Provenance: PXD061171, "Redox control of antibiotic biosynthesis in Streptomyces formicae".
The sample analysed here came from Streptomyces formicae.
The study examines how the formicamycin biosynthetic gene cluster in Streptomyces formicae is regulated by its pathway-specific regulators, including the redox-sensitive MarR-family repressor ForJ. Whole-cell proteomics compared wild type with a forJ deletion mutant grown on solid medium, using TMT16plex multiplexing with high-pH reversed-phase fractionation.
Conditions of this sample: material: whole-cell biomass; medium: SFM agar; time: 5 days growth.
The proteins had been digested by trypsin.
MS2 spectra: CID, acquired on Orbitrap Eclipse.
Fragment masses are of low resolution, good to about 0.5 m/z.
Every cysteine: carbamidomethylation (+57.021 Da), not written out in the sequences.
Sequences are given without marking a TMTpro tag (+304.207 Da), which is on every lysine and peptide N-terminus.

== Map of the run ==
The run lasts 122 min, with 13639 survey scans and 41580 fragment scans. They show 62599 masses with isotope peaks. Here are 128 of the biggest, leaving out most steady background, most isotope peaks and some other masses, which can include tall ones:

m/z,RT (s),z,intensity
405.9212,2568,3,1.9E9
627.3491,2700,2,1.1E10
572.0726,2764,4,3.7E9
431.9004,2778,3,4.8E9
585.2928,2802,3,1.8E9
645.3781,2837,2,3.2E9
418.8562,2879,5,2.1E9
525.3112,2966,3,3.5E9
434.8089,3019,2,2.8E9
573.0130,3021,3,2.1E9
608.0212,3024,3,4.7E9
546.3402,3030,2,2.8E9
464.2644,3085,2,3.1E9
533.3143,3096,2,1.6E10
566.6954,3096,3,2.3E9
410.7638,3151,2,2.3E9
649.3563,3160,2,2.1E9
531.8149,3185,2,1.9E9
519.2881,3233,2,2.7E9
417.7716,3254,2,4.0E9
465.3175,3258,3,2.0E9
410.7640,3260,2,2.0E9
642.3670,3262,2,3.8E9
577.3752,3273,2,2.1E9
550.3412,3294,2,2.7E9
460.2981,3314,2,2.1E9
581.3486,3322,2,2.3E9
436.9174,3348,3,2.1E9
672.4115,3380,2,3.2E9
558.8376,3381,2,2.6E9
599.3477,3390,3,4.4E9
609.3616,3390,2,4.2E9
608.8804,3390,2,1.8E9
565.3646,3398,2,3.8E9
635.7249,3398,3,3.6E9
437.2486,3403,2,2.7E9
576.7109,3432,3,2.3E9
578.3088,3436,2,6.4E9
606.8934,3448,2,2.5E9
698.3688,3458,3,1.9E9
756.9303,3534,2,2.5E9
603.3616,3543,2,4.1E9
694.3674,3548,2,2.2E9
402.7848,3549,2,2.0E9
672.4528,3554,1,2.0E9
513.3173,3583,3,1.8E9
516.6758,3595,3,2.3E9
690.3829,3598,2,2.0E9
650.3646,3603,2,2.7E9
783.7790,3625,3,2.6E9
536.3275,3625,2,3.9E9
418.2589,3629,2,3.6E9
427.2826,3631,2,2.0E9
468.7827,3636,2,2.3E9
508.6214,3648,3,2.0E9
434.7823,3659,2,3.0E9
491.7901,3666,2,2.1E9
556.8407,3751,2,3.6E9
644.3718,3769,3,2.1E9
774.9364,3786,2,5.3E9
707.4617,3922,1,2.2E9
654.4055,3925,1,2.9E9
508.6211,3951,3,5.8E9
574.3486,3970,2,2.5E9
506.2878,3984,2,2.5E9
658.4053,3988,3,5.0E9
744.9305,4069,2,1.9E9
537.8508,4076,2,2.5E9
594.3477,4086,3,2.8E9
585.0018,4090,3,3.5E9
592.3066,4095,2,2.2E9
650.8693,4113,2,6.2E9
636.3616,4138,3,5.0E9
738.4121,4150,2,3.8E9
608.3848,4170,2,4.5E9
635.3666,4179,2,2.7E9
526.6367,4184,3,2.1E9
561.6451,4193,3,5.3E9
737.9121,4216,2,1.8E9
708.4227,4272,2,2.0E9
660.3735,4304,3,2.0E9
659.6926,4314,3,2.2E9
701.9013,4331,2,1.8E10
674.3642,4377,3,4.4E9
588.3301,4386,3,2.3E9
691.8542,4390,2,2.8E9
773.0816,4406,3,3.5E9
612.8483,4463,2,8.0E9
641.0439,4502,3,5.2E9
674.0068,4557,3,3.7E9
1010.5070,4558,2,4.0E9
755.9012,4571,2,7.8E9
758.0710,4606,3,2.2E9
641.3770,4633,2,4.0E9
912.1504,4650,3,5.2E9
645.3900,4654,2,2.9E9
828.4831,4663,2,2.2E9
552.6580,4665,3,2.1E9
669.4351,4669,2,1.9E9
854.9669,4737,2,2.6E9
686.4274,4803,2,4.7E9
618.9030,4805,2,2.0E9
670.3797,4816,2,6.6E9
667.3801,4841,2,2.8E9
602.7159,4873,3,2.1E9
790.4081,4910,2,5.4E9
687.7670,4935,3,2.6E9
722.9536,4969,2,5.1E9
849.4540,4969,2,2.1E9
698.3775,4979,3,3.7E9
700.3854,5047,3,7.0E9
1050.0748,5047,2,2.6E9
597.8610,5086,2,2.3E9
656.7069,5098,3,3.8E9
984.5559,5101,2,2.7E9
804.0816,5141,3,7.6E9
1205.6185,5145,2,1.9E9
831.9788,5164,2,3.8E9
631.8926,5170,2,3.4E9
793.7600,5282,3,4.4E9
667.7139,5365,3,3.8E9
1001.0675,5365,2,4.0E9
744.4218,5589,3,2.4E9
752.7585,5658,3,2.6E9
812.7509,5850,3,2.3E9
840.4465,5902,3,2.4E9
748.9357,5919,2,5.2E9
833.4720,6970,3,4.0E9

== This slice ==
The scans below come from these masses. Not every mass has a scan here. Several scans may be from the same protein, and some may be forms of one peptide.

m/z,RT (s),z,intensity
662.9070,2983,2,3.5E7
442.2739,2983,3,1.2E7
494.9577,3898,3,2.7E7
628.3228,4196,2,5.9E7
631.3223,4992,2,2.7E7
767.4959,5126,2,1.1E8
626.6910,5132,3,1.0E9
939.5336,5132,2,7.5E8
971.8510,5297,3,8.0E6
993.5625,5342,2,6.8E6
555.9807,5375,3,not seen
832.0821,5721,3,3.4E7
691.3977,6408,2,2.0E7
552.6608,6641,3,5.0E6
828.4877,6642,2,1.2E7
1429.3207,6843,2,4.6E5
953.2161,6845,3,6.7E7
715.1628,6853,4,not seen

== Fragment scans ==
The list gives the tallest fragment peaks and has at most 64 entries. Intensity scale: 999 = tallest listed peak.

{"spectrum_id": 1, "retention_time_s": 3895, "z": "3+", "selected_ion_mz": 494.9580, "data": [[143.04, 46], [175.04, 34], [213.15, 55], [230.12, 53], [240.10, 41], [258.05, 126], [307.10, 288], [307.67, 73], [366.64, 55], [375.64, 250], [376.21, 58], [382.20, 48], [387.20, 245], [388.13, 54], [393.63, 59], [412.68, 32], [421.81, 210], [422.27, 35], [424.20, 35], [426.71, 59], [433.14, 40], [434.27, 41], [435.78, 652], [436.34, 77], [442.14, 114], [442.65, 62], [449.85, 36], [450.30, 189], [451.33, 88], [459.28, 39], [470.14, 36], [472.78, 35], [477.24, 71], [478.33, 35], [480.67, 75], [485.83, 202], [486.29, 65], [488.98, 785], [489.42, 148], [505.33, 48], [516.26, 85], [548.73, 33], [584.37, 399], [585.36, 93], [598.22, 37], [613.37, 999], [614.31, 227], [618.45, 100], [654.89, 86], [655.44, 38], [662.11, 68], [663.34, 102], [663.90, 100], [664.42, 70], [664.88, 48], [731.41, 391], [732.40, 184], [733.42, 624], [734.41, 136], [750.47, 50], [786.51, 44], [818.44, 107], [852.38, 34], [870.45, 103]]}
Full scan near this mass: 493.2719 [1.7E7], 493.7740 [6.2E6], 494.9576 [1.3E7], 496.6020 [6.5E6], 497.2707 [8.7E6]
Assignment: SLLDHPEVLR (99%)
Annotation: 175.04 y(1), 307.10 y(5)++, 375.64 y(6)++, 387.20 y(3), 388.13 y(3) 13C, 433.14 y(7)++, 435.78 b(5)++, 477.24 a(2), 488.98 p-H2O+++, 505.33 b(2), 516.26 y(4), 613.37 y(5), 614.31 y(5) 13C, 618.45 b(3), 654.89 b(9)++, 733.42 b(4), 734.41 b(4) 13C, 750.47 y(6), 870.45 b(5)

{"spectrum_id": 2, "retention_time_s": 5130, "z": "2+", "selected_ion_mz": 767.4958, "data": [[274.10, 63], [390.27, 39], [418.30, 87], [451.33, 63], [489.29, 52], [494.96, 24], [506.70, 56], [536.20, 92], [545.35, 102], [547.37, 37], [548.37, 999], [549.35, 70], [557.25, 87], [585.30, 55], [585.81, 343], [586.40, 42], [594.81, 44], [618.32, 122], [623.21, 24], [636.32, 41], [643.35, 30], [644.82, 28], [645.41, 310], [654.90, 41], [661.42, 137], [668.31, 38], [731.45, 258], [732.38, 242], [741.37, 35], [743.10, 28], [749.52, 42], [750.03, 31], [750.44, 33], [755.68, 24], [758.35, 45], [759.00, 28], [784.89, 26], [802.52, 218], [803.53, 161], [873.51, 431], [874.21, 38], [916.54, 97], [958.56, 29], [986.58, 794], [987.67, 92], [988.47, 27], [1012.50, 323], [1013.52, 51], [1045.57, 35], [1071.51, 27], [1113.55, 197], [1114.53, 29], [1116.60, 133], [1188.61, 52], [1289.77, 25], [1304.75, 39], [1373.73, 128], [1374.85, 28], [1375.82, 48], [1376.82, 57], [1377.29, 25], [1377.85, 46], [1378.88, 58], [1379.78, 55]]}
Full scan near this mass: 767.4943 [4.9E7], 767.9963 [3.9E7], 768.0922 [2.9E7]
Assignment: LAELAALPK (99%)
Annotation: 390.27 a(1), 418.30 b(1), 451.33 y(1), 489.29 b(2), 548.37 y(2), 549.35 y(2) 13C, 618.32 b(3), 643.35 y(3)-H2O, 661.42 y(3), 731.45 b(4), 802.52 b(5), 803.53 y(5), 873.51 b(6), 916.54 y(6), 958.56 a(7), 986.58 b(7), 987.67 b(7) 13C, 1045.57 y(7), 1116.60 y(8)

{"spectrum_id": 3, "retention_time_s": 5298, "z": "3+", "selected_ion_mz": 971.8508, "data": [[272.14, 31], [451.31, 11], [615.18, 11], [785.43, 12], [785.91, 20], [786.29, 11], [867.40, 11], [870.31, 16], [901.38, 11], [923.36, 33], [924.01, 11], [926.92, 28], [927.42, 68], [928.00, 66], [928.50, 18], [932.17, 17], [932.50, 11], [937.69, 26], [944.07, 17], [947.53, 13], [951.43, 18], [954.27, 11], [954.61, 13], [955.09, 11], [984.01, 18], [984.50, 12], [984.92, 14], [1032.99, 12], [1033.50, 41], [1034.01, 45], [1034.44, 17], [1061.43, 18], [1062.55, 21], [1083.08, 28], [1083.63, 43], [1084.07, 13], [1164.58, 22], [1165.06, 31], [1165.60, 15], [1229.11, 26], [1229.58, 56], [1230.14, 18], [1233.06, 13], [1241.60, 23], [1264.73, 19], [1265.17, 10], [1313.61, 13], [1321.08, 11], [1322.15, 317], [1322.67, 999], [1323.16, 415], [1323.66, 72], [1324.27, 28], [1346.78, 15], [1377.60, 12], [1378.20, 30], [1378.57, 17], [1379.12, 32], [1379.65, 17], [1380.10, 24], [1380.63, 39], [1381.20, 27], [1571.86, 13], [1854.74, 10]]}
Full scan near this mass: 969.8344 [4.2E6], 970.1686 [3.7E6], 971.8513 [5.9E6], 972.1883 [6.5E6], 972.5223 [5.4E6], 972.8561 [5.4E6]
Assignment: EWLGRPGLVEGAPADLVVYEADPR (90%)
Annotation: 272.14 y(2), 785.91 b(12)++, 1033.50 b(17)++, 1062.55 y(20)++, 1083.63 b(7)-NH3, 1164.58 b(19)++, 1229.11 b(20)++, 1229.58 y(11)-H2O, 1322.15 b(22)++

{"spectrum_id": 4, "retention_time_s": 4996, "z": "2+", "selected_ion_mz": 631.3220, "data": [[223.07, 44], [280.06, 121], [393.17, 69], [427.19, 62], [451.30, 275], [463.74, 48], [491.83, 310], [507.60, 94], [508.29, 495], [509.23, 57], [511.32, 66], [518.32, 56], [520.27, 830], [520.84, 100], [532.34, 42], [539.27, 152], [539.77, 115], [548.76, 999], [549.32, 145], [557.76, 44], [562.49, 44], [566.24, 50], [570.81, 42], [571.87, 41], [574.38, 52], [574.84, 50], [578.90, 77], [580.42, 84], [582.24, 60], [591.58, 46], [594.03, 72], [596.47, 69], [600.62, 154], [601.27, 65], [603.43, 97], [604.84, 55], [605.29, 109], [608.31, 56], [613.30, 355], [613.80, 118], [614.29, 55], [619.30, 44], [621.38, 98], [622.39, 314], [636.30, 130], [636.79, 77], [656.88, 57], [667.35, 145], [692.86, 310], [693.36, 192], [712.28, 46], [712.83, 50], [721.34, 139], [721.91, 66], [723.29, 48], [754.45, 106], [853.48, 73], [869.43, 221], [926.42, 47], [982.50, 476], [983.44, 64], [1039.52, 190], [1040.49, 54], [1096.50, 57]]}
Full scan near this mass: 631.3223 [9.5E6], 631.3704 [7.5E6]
Assignment: SFSGADLGGF (99%)
Annotation: 223.07 y(2), 280.06 y(3), 393.17 y(4), 508.29 y(5), 509.23 y(5) 13C, 511.32 a(2), 539.27 b(2), 608.31 b(3)-H2O, 622.39 p-H2O++, 636.30 y(7), 723.29 y(8), 754.45 b(5), 869.43 b(6), 982.50 b(7), 983.44 b(7) 13C, 1039.52 b(8), 1040.49 b(8) 13C, 1096.50 b(9)

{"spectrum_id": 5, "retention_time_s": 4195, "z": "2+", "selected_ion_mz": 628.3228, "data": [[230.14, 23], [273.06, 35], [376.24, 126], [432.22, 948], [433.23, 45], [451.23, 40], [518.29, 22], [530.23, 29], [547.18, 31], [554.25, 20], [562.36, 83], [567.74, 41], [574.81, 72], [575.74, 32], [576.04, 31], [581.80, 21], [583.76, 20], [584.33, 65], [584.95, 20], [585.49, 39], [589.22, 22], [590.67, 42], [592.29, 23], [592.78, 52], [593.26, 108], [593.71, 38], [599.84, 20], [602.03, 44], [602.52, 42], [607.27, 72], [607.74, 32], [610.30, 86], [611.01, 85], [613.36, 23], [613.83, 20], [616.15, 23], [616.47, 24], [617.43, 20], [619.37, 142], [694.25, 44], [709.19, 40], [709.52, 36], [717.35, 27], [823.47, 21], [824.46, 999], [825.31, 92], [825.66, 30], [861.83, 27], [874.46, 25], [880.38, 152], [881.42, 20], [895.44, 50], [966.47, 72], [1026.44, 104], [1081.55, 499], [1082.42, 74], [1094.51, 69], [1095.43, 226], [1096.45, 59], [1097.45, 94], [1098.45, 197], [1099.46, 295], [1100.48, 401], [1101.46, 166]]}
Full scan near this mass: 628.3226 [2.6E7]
Assignment: AWFDAADR (99%)
Annotation: 273.06 y(2)-NH3, 376.24 b(1), 432.22 y(4), 433.23 y(4) 13C, 530.23 y(5)-NH3, 547.18 y(5), 562.36 b(2), 619.37 p-H2O++, 694.25 y(6), 709.52 b(3), 824.46 b(4), 825.31 b(4) 13C, 880.38 y(7), 881.42 y(7) 13C, 895.44 b(5), 966.47 b(6), 1081.55 b(7), 1082.42 b(7) 13C

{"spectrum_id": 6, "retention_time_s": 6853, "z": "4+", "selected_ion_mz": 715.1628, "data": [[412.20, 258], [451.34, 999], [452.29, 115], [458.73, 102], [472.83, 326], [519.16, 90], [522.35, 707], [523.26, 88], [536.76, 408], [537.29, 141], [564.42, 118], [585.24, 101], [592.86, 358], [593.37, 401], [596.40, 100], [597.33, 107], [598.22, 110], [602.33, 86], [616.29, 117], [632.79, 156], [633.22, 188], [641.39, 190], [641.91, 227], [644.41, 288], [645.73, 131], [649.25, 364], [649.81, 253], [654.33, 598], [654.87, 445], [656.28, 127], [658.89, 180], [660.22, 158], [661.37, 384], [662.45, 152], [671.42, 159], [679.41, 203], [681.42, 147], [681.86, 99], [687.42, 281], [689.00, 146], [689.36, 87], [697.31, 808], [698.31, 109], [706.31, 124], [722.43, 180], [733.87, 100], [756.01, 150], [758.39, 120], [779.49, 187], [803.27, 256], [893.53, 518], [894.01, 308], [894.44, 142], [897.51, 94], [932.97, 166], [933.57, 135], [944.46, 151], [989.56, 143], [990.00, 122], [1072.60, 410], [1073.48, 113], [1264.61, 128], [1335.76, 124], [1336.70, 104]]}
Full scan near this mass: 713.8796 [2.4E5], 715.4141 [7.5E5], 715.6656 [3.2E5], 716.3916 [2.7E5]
Assignment: LQDPWQPALLDLVALSAEAAK (90%)
Annotation: 451.34 y(1), 452.29 y(1) 13C, 472.83 b(5)++, 522.35 y(2), 523.26 y(2) 13C, 536.76 b(6)++, 593.37 y(3), 661.37 b(3), 662.45 b(3) 13C, 722.43 y(4), 733.87 b(10)++, 758.39 b(4), 893.53 y(15)++, 897.51 b(13)++, 932.97 b(14)++, 944.46 b(5), 989.56 b(15)++, 1072.60 b(6), 1073.48 b(6) 13C, 1335.76 b(9)-H2O

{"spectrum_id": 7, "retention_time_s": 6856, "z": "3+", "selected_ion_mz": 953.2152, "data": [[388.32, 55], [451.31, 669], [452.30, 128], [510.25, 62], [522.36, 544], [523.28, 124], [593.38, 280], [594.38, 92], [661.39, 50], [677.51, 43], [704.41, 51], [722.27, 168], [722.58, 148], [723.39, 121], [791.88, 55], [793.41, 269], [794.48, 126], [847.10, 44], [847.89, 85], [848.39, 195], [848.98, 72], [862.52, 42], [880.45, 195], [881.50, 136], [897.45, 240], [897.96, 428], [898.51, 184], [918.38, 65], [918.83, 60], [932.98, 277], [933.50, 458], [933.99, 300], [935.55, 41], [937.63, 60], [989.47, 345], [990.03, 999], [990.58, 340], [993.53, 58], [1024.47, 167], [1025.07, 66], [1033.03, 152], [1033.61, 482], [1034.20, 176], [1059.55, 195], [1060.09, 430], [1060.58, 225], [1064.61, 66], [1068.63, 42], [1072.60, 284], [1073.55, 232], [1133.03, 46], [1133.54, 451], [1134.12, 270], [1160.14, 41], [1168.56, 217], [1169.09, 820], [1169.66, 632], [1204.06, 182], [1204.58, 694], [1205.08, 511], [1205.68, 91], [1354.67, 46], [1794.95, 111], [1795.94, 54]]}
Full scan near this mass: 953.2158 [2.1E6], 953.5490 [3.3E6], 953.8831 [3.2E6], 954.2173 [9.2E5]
The same neutral mass as scan 6, in a different charge state and at about the same time. Recurring here: scan 6's b(3), b(6), b(13)++, b(15)++, y(1), y(2), y(3) and y(4).
Assignment: LQDPWQPALLDLVALSAEAAK (99%)
Annotation: 451.31 y(1), 452.30 y(1) 13C, 522.36 y(2), 523.28 y(2) 13C, 593.38 y(3), 594.38 y(3) 13C, 661.39 b(3), 677.51 b(9)++, 704.41 y(4)-H2O, 722.58 y(4), 791.88 b(11)++, 793.41 y(5), 794.48 y(5) 13C, 848.39 b(12)++, 862.52 y(6)-H2O, 880.45 y(6), 881.50 y(6) 13C, 897.96 b(13)++, 933.50 b(14)++, 990.03 b(15)++, 993.53 y(7), 1033.03 b(16)++, 1059.55 b(17)-H2O++, 1064.61 y(8), 1068.63 b(17)++, 1072.60 b(6), 1073.55 b(6) 13C, 1133.54 b(18)++, 1169.09 b(19)++, 1169.66 b(7), 1204.58 b(20)++

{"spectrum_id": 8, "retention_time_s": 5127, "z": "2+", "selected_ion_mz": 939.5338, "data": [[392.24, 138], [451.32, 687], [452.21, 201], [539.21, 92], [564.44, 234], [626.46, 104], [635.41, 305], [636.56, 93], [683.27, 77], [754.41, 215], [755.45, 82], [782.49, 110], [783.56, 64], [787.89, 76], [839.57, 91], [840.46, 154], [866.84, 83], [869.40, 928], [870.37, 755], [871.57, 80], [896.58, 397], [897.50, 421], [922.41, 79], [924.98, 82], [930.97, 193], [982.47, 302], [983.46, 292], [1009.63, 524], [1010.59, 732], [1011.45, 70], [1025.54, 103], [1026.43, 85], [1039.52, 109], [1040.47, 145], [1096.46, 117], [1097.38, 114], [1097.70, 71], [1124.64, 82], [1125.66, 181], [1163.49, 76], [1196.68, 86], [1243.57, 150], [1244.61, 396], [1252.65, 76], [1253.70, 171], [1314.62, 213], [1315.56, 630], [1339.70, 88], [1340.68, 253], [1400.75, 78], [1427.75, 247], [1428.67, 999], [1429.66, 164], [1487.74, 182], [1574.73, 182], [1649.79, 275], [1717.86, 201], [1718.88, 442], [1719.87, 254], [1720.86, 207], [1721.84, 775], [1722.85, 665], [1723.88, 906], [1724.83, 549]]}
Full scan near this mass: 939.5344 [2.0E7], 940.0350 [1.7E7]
Compared with scan 4, the neutral mass is about 616.42 Da heavier. Shared peaks include scan 4's b(2), b(5), b(6), b(7), b(8) and b(9). Shifted by that mass: scan 4's y(2) to 839.57 (y(5) here), y(3) to 896.58 (y(6) here), y(4) to 1009.63 (y(7) here), y(5) to 1124.64 (y(8) here), y(7) to 1252.65 (y(10) here).
Assignment: SFSGADLGGFAIK (99%)
Annotation: 392.24 b(1), 451.32 y(1), 452.21 y(1) 13C, 539.21 b(2), 564.44 y(2), 626.46 b(3), 635.41 y(3), 636.56 y(3) 13C, 683.27 b(4), 754.41 b(5), 755.45 b(5) 13C, 782.49 y(4), 783.56 y(4) 13C, 839.57 y(5), 869.40 b(6), 896.58 y(6), 982.47 b(7), 1009.63 y(7), 1039.52 b(8), 1096.46 b(9), 1124.64 y(8), 1243.57 b(10), 1252.65 y(10), 1314.62 b(11), 1339.70 y(11), 1427.75 b(12)

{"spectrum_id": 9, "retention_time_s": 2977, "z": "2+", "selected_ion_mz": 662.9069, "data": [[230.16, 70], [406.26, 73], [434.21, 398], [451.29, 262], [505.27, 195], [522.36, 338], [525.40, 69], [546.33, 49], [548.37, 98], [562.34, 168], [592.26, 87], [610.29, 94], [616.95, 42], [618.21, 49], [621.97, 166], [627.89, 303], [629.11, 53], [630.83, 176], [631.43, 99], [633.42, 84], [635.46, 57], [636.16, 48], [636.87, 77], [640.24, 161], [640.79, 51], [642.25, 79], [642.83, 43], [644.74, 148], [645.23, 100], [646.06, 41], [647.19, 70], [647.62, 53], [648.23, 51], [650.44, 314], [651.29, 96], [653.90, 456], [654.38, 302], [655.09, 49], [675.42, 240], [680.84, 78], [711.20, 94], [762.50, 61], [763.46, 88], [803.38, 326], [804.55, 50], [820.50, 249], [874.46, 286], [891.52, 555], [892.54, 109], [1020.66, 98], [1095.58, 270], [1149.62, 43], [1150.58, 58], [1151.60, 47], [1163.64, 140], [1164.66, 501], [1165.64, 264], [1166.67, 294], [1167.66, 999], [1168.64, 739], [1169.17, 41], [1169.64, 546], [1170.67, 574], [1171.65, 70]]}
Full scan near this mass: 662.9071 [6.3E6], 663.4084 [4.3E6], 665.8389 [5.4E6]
Assignment: EAGLQAK (99%)
Annotation: 406.26 a(1), 434.21 b(1), 451.29 y(1), 505.27 b(2), 522.36 y(2), 562.34 b(3), 633.42 y(3)-NH3, 650.44 y(3), 651.29 y(3) 13C, 653.90 p-H2O++, 675.42 b(4), 763.46 y(4), 803.38 b(5), 804.55 b(5) 13C, 820.50 y(5), 874.46 b(6), 891.52 y(6), 892.54 y(6) 13C

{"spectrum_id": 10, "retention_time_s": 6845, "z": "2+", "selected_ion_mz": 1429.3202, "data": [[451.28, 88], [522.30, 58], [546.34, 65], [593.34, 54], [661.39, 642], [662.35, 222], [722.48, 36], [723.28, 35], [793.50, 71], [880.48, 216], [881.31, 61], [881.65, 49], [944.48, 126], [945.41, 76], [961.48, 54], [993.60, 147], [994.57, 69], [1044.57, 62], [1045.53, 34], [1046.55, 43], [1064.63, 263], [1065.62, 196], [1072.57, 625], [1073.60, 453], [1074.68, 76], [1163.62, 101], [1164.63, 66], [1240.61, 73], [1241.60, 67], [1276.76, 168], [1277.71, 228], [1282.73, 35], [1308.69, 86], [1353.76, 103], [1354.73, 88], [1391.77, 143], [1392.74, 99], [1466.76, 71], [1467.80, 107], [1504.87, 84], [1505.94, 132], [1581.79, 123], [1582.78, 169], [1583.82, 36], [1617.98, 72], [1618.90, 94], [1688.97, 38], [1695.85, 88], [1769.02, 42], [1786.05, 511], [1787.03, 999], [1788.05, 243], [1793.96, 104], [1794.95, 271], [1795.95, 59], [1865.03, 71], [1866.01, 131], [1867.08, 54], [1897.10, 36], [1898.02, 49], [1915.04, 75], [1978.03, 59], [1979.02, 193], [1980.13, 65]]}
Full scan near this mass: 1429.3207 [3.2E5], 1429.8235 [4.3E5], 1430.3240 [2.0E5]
The same neutral mass as scan 7, in a different charge state and at about the same time. Shared peaks include scan 7's y(1), y(2), y(3), y(4), y(5), y(6), y(7) and y(8).
Assignment: LQDPWQPALLDLVALSAEAAK (99%)
Annotation: 451.28 y(1), 522.30 y(2), 546.34 b(2), 593.34 y(3), 661.39 b(3), 662.35 b(3) 13C, 722.48 y(4), 793.50 y(5), 880.48 y(6), 881.31 y(6) 13C, 944.48 b(5), 945.41 b(5) 13C, 993.60 y(7), 994.57 y(7) 13C, 1044.57 a(6), 1046.55 y(8)-H2O, 1064.63 y(8), 1065.62 y(8) 13C, 1072.57 b(6), 1073.60 b(6) 13C, 1163.62 y(9), 1164.63 y(9) 13C, 1240.61 b(8), 1241.60 b(8) 13C, 1276.76 y(10), 1353.76 b(9), 1354.73 b(9) 13C, 1391.77 y(11), 1392.74 y(11) 13C, 1466.76 b(10), 1504.87 y(12), 1581.79 b(11), 1617.98 y(13), 1688.97 y(14), 1769.02 y(15)-NH3, 1786.05 y(15), 1793.96 b(13), 1865.03 b(14), 1897.10 y(16)-NH3, 1898.02 y(16)-NH3 13C, 1978.03 b(15)

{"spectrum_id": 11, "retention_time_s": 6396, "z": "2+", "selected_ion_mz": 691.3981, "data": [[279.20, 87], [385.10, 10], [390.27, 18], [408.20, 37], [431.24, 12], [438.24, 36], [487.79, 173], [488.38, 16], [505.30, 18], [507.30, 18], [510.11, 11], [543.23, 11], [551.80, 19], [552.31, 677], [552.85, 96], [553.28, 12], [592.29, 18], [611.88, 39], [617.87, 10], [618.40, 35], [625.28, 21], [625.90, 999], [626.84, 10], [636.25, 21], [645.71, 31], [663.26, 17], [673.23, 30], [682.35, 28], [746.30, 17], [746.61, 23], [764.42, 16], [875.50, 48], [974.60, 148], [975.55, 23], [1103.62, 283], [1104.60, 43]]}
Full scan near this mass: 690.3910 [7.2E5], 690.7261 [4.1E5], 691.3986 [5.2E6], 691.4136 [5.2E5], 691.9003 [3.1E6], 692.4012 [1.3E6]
Assignment: SILQEVEFL (99%)
Annotation: 279.20 y(2), 408.20 y(3), 505.30 b(2), 636.25 y(5), 682.35 p-H2O++, 746.61 b(4), 875.50 b(5), 974.60 b(6), 975.55 b(6) 13C, 1103.62 b(7), 1104.60 b(7) 13C

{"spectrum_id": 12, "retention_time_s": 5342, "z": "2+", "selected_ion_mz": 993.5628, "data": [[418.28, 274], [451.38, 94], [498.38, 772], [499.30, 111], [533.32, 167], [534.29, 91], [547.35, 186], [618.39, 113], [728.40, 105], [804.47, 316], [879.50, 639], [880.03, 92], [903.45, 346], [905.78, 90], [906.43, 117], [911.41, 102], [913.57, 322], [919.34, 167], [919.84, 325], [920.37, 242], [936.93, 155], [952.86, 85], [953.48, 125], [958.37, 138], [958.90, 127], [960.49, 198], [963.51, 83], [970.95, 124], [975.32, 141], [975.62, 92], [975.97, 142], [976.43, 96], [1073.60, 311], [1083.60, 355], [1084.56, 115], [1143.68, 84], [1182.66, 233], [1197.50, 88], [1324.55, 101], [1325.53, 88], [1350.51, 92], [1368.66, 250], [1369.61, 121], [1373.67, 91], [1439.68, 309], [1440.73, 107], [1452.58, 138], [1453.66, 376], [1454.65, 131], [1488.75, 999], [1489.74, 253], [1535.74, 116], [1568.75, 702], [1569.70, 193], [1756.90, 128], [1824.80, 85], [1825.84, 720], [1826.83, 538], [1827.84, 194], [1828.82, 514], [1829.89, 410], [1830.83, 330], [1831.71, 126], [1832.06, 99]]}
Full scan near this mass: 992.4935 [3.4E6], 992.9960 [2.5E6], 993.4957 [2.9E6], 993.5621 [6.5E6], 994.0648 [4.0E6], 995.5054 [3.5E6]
Assignment: IEAGEVGISVNDLRPL (99%)
Annotation: 418.28 b(1), 498.38 y(4), 499.30 y(4) 13C, 533.32 y(10)-H2O++, 547.35 b(2), 618.39 b(3), 804.47 b(5), 879.50 b(14)++, 903.45 b(6), 913.57 y(8), 960.49 b(7), 1073.60 b(8), 1083.60 y(10), 1084.56 y(10) 13C, 1182.66 y(11), 1368.66 y(13), 1369.61 y(13) 13C, 1373.67 b(11), 1439.68 y(14), 1440.73 y(14) 13C, 1488.75 b(12), 1489.74 b(12) 13C, 1568.75 y(15), 1569.70 y(15) 13C

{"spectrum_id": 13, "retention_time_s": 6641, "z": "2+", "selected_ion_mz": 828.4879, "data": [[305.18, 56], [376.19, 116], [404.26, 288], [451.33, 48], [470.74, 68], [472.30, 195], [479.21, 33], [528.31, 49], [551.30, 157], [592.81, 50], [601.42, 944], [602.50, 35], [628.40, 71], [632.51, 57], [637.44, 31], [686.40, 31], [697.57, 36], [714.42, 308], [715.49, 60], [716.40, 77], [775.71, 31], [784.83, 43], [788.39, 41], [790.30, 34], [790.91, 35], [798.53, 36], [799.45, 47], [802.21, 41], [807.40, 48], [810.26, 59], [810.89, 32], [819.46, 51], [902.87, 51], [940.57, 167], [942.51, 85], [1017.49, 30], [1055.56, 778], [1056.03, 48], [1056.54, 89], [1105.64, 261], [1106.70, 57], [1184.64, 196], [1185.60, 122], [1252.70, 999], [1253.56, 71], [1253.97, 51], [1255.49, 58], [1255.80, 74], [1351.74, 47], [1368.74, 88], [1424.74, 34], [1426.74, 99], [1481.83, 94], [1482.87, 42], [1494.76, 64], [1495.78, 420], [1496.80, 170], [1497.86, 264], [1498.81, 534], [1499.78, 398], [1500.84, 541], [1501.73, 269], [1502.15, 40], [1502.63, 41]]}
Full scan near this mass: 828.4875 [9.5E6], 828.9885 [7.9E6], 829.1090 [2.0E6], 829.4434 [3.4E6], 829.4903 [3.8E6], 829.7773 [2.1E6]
Assignment: VFYILDEAILR (99%)
Annotation: 376.19 a(1), 404.26 b(1), 472.30 y(4), 551.30 b(2), 601.42 y(5), 602.50 y(5) 13C, 686.40 a(3), 714.42 b(3), 715.49 b(3) 13C, 716.40 y(6), 799.45 a(4), 819.46 p-H2O++, 940.57 b(5), 942.51 y(8), 1055.56 b(6), 1105.64 y(9), 1106.70 y(9) 13C, 1184.64 b(7), 1185.60 b(7) 13C, 1252.70 y(10), 1253.56 y(10) 13C, 1255.80 b(8), 1351.74 b(9)-NH3, 1368.74 b(9), 1481.83 b(10), 1482.87 b(10) 13C

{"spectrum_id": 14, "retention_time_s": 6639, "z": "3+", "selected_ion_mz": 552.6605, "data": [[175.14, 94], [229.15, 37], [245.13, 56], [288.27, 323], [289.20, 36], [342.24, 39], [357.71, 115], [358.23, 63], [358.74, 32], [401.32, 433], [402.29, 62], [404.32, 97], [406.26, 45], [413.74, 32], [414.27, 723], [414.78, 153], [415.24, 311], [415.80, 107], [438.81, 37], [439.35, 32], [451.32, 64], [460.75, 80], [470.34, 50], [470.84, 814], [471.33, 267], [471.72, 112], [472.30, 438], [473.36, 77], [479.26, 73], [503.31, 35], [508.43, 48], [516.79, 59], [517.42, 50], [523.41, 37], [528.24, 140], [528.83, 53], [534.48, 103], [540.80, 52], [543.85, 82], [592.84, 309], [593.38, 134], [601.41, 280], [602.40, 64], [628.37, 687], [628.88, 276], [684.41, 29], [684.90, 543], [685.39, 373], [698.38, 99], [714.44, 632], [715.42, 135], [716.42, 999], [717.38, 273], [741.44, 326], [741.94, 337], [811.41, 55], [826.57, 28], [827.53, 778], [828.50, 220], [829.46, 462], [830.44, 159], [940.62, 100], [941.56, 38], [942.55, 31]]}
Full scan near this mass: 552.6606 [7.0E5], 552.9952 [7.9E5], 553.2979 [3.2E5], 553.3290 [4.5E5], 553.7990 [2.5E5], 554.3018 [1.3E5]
Same neutral mass as scan 13, in a different charge state and at about the same time. The peaks in common include that scan's b(1), b(3), b(5), y(4), y(5) and y(6).
Assignment: VFYILDEAILR (99%)
Annotation: 175.14 y(1), 288.27 y(2), 357.71 b(3)++, 401.32 y(3), 402.29 y(3) 13C, 404.32 b(1), 406.26 y(7)-H2O++, 470.84 b(5)++, 472.30 y(4), 473.36 y(4) 13C, 523.41 a(2), 528.24 b(6)++, 592.84 b(7)++, 601.41 y(5), 602.40 y(5) 13C, 628.37 b(8)++, 684.90 b(9)++, 698.38 y(6)-H2O, 714.44 b(3), 715.42 b(3) 13C, 716.42 y(6), 717.38 y(6) 13C, 741.44 b(10)++, 827.53 b(4), 828.50 b(4) 13C, 829.46 y(7), 830.44 y(7) 13C, 940.62 b(5), 941.56 b(5) 13C

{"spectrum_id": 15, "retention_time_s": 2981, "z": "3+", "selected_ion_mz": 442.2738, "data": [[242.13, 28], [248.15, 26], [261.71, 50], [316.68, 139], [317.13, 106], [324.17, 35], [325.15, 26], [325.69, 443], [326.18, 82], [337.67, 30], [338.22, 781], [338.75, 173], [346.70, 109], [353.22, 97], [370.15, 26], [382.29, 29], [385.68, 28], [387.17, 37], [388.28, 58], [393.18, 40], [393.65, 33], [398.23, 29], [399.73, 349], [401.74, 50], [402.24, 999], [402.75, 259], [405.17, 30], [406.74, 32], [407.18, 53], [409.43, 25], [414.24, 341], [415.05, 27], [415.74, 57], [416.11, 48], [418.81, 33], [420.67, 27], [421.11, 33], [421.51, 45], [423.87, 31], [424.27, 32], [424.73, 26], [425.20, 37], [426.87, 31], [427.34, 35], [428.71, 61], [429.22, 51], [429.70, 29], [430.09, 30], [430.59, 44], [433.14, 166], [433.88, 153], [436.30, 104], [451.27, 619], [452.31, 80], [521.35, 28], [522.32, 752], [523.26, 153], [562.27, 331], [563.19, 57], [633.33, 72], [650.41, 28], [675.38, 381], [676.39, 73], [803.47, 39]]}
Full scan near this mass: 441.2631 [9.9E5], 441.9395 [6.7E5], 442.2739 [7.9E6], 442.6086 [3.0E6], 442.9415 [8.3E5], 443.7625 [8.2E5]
The same neutral mass as scan 9, at another charge and at about the same time. The peaks in common include scan 9's b(3), b(4), b(5), y(1), y(2) and y(3).
Assignment: EAGLQAK (95%)
Annotation: 325.69 y(3)++, 338.22 b(4)++, 382.29 y(4)++, 402.24 b(5)++, 436.30 p-H2O+++, 451.27 y(1), 452.31 y(1) 13C, 522.32 y(2), 523.26 y(2) 13C, 562.27 b(3), 563.19 b(3) 13C, 633.33 y(3)-NH3, 650.41 y(3), 675.38 b(4), 676.39 b(4) 13C, 803.47 b(5)

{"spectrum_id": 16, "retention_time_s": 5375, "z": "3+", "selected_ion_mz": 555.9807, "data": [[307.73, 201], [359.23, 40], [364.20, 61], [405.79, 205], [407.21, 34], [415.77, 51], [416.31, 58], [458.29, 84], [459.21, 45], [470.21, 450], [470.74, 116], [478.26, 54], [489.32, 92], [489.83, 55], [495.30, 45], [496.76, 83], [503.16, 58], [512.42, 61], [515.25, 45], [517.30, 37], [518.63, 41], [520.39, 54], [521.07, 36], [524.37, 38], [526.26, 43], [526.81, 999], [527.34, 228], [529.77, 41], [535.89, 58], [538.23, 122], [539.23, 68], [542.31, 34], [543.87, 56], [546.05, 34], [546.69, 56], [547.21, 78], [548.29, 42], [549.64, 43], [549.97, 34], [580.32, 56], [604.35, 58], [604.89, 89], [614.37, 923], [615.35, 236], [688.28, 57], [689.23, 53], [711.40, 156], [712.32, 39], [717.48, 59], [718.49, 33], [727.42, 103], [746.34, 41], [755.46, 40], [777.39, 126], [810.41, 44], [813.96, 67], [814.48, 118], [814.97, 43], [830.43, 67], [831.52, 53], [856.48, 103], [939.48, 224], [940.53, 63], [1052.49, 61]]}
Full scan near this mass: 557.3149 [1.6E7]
Assignment: FGAMVEIPSAALR (99%)
Annotation: 307.73 y(6)++, 359.23 y(3), 364.20 y(7)++, 405.79 b(5)++, 470.21 b(6)++, 478.26 y(9)++, 517.30 y(5), 526.81 b(7)++, 543.87 y(10)++, 580.32 b(3), 614.37 y(6), 615.35 y(6) 13C, 711.40 b(4), 712.32 b(4) 13C, 727.42 y(7), 810.41 b(5), 856.48 y(8), 939.48 b(6), 940.53 b(6) 13C, 1052.49 b(7)

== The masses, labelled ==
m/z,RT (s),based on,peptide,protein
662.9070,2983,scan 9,EAGLQAK,Phosphoenolpyruvate-protein phosphotransferase (A0A291Q3P3)
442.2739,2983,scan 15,EAGLQAK,Phosphoenolpyruvate-protein phosphotransferase (A0A291Q3P3)
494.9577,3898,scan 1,SLLDHPEVLR,Phosphoenolpyruvate-protein phosphotransferase (A0A291Q3P3)
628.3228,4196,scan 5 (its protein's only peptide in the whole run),AWFDAADR,N-acetyltransferase domain-containing protein (A0A291QK39) (rests on one peptide)
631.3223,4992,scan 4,SFSGADLGGF,Probable acetyl-CoA acetyltransferase (A0ABY3WFN5)
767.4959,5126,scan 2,LAELAALPK,DNA-binding protein in cluster with Type I restriction-modification system (A0A291Q7G7)
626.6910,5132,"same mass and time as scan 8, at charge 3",SFSGADLGGFAIK,Probable acetyl-CoA acetyltransferase (A0ABY3WFN5)
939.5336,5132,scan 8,SFSGADLGGFAIK,Probable acetyl-CoA acetyltransferase (A0ABY3WFN5)
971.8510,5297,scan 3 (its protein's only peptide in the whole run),EWLGRPGLVEGAPADLVVYEADPR,"Aminopeptidase YpdF (MP-, MA-, MS-, AP-, NP-specific) (A0A291Q5N2) (rests on one peptide)"
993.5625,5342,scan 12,IEAGEVGISVNDLRPL,DNA-binding protein in cluster with Type I restriction-modification system (A0A291Q7G7)
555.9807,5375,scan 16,FGAMVEIPSAALR,Phosphoenolpyruvate-protein phosphotransferase (A0A291Q3P3)
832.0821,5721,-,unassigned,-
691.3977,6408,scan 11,SILQEVEFL,Phosphoenolpyruvate-protein phosphotransferase (A0A291Q3P3)
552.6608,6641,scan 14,VFYILDEAILR,DNA-binding protein in cluster with Type I restriction-modification system (A0A291Q7G7)
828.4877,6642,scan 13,VFYILDEAILR,DNA-binding protein in cluster with Type I restriction-modification system (A0A291Q7G7)
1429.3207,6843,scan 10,LQDPWQPALLDLVALSAEAAK,Phosphoenolpyruvate-protein phosphotransferase (A0A291Q3P3)
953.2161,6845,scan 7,LQDPWQPALLDLVALSAEAAK,Phosphoenolpyruvate-protein phosphotransferase (A0A291Q3P3)
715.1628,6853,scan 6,LQDPWQPALLDLVALSAEAAK,Phosphoenolpyruvate-protein phosphotransferase (A0A291Q3P3)

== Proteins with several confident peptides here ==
- Scans 1, 6, 7, 9, 10, 11, 15 and 16: 5 peptides of Phosphoenolpyruvate-protein phosphotransferase (KY5_1120, A0A291Q3P3). These scans cover residues 355-364, 403-422, 425-433 and 457-477 of its 556 residues.
- Scans 2, 12, 13 and 14: 3 peptides of DNA-binding protein in cluster with Type I restriction-modification system (KY5_2653c, A0A291Q7G7). These scans cover residues 45-60, 165-175 and 191-199 of its 298 residues.
- Scans 4 and 8: 2 peptides of Probable acetyl-CoA acetyltransferase (J4032_07350, A0ABY3WFN5). These scans cover residues 28-40 of its 401 residues.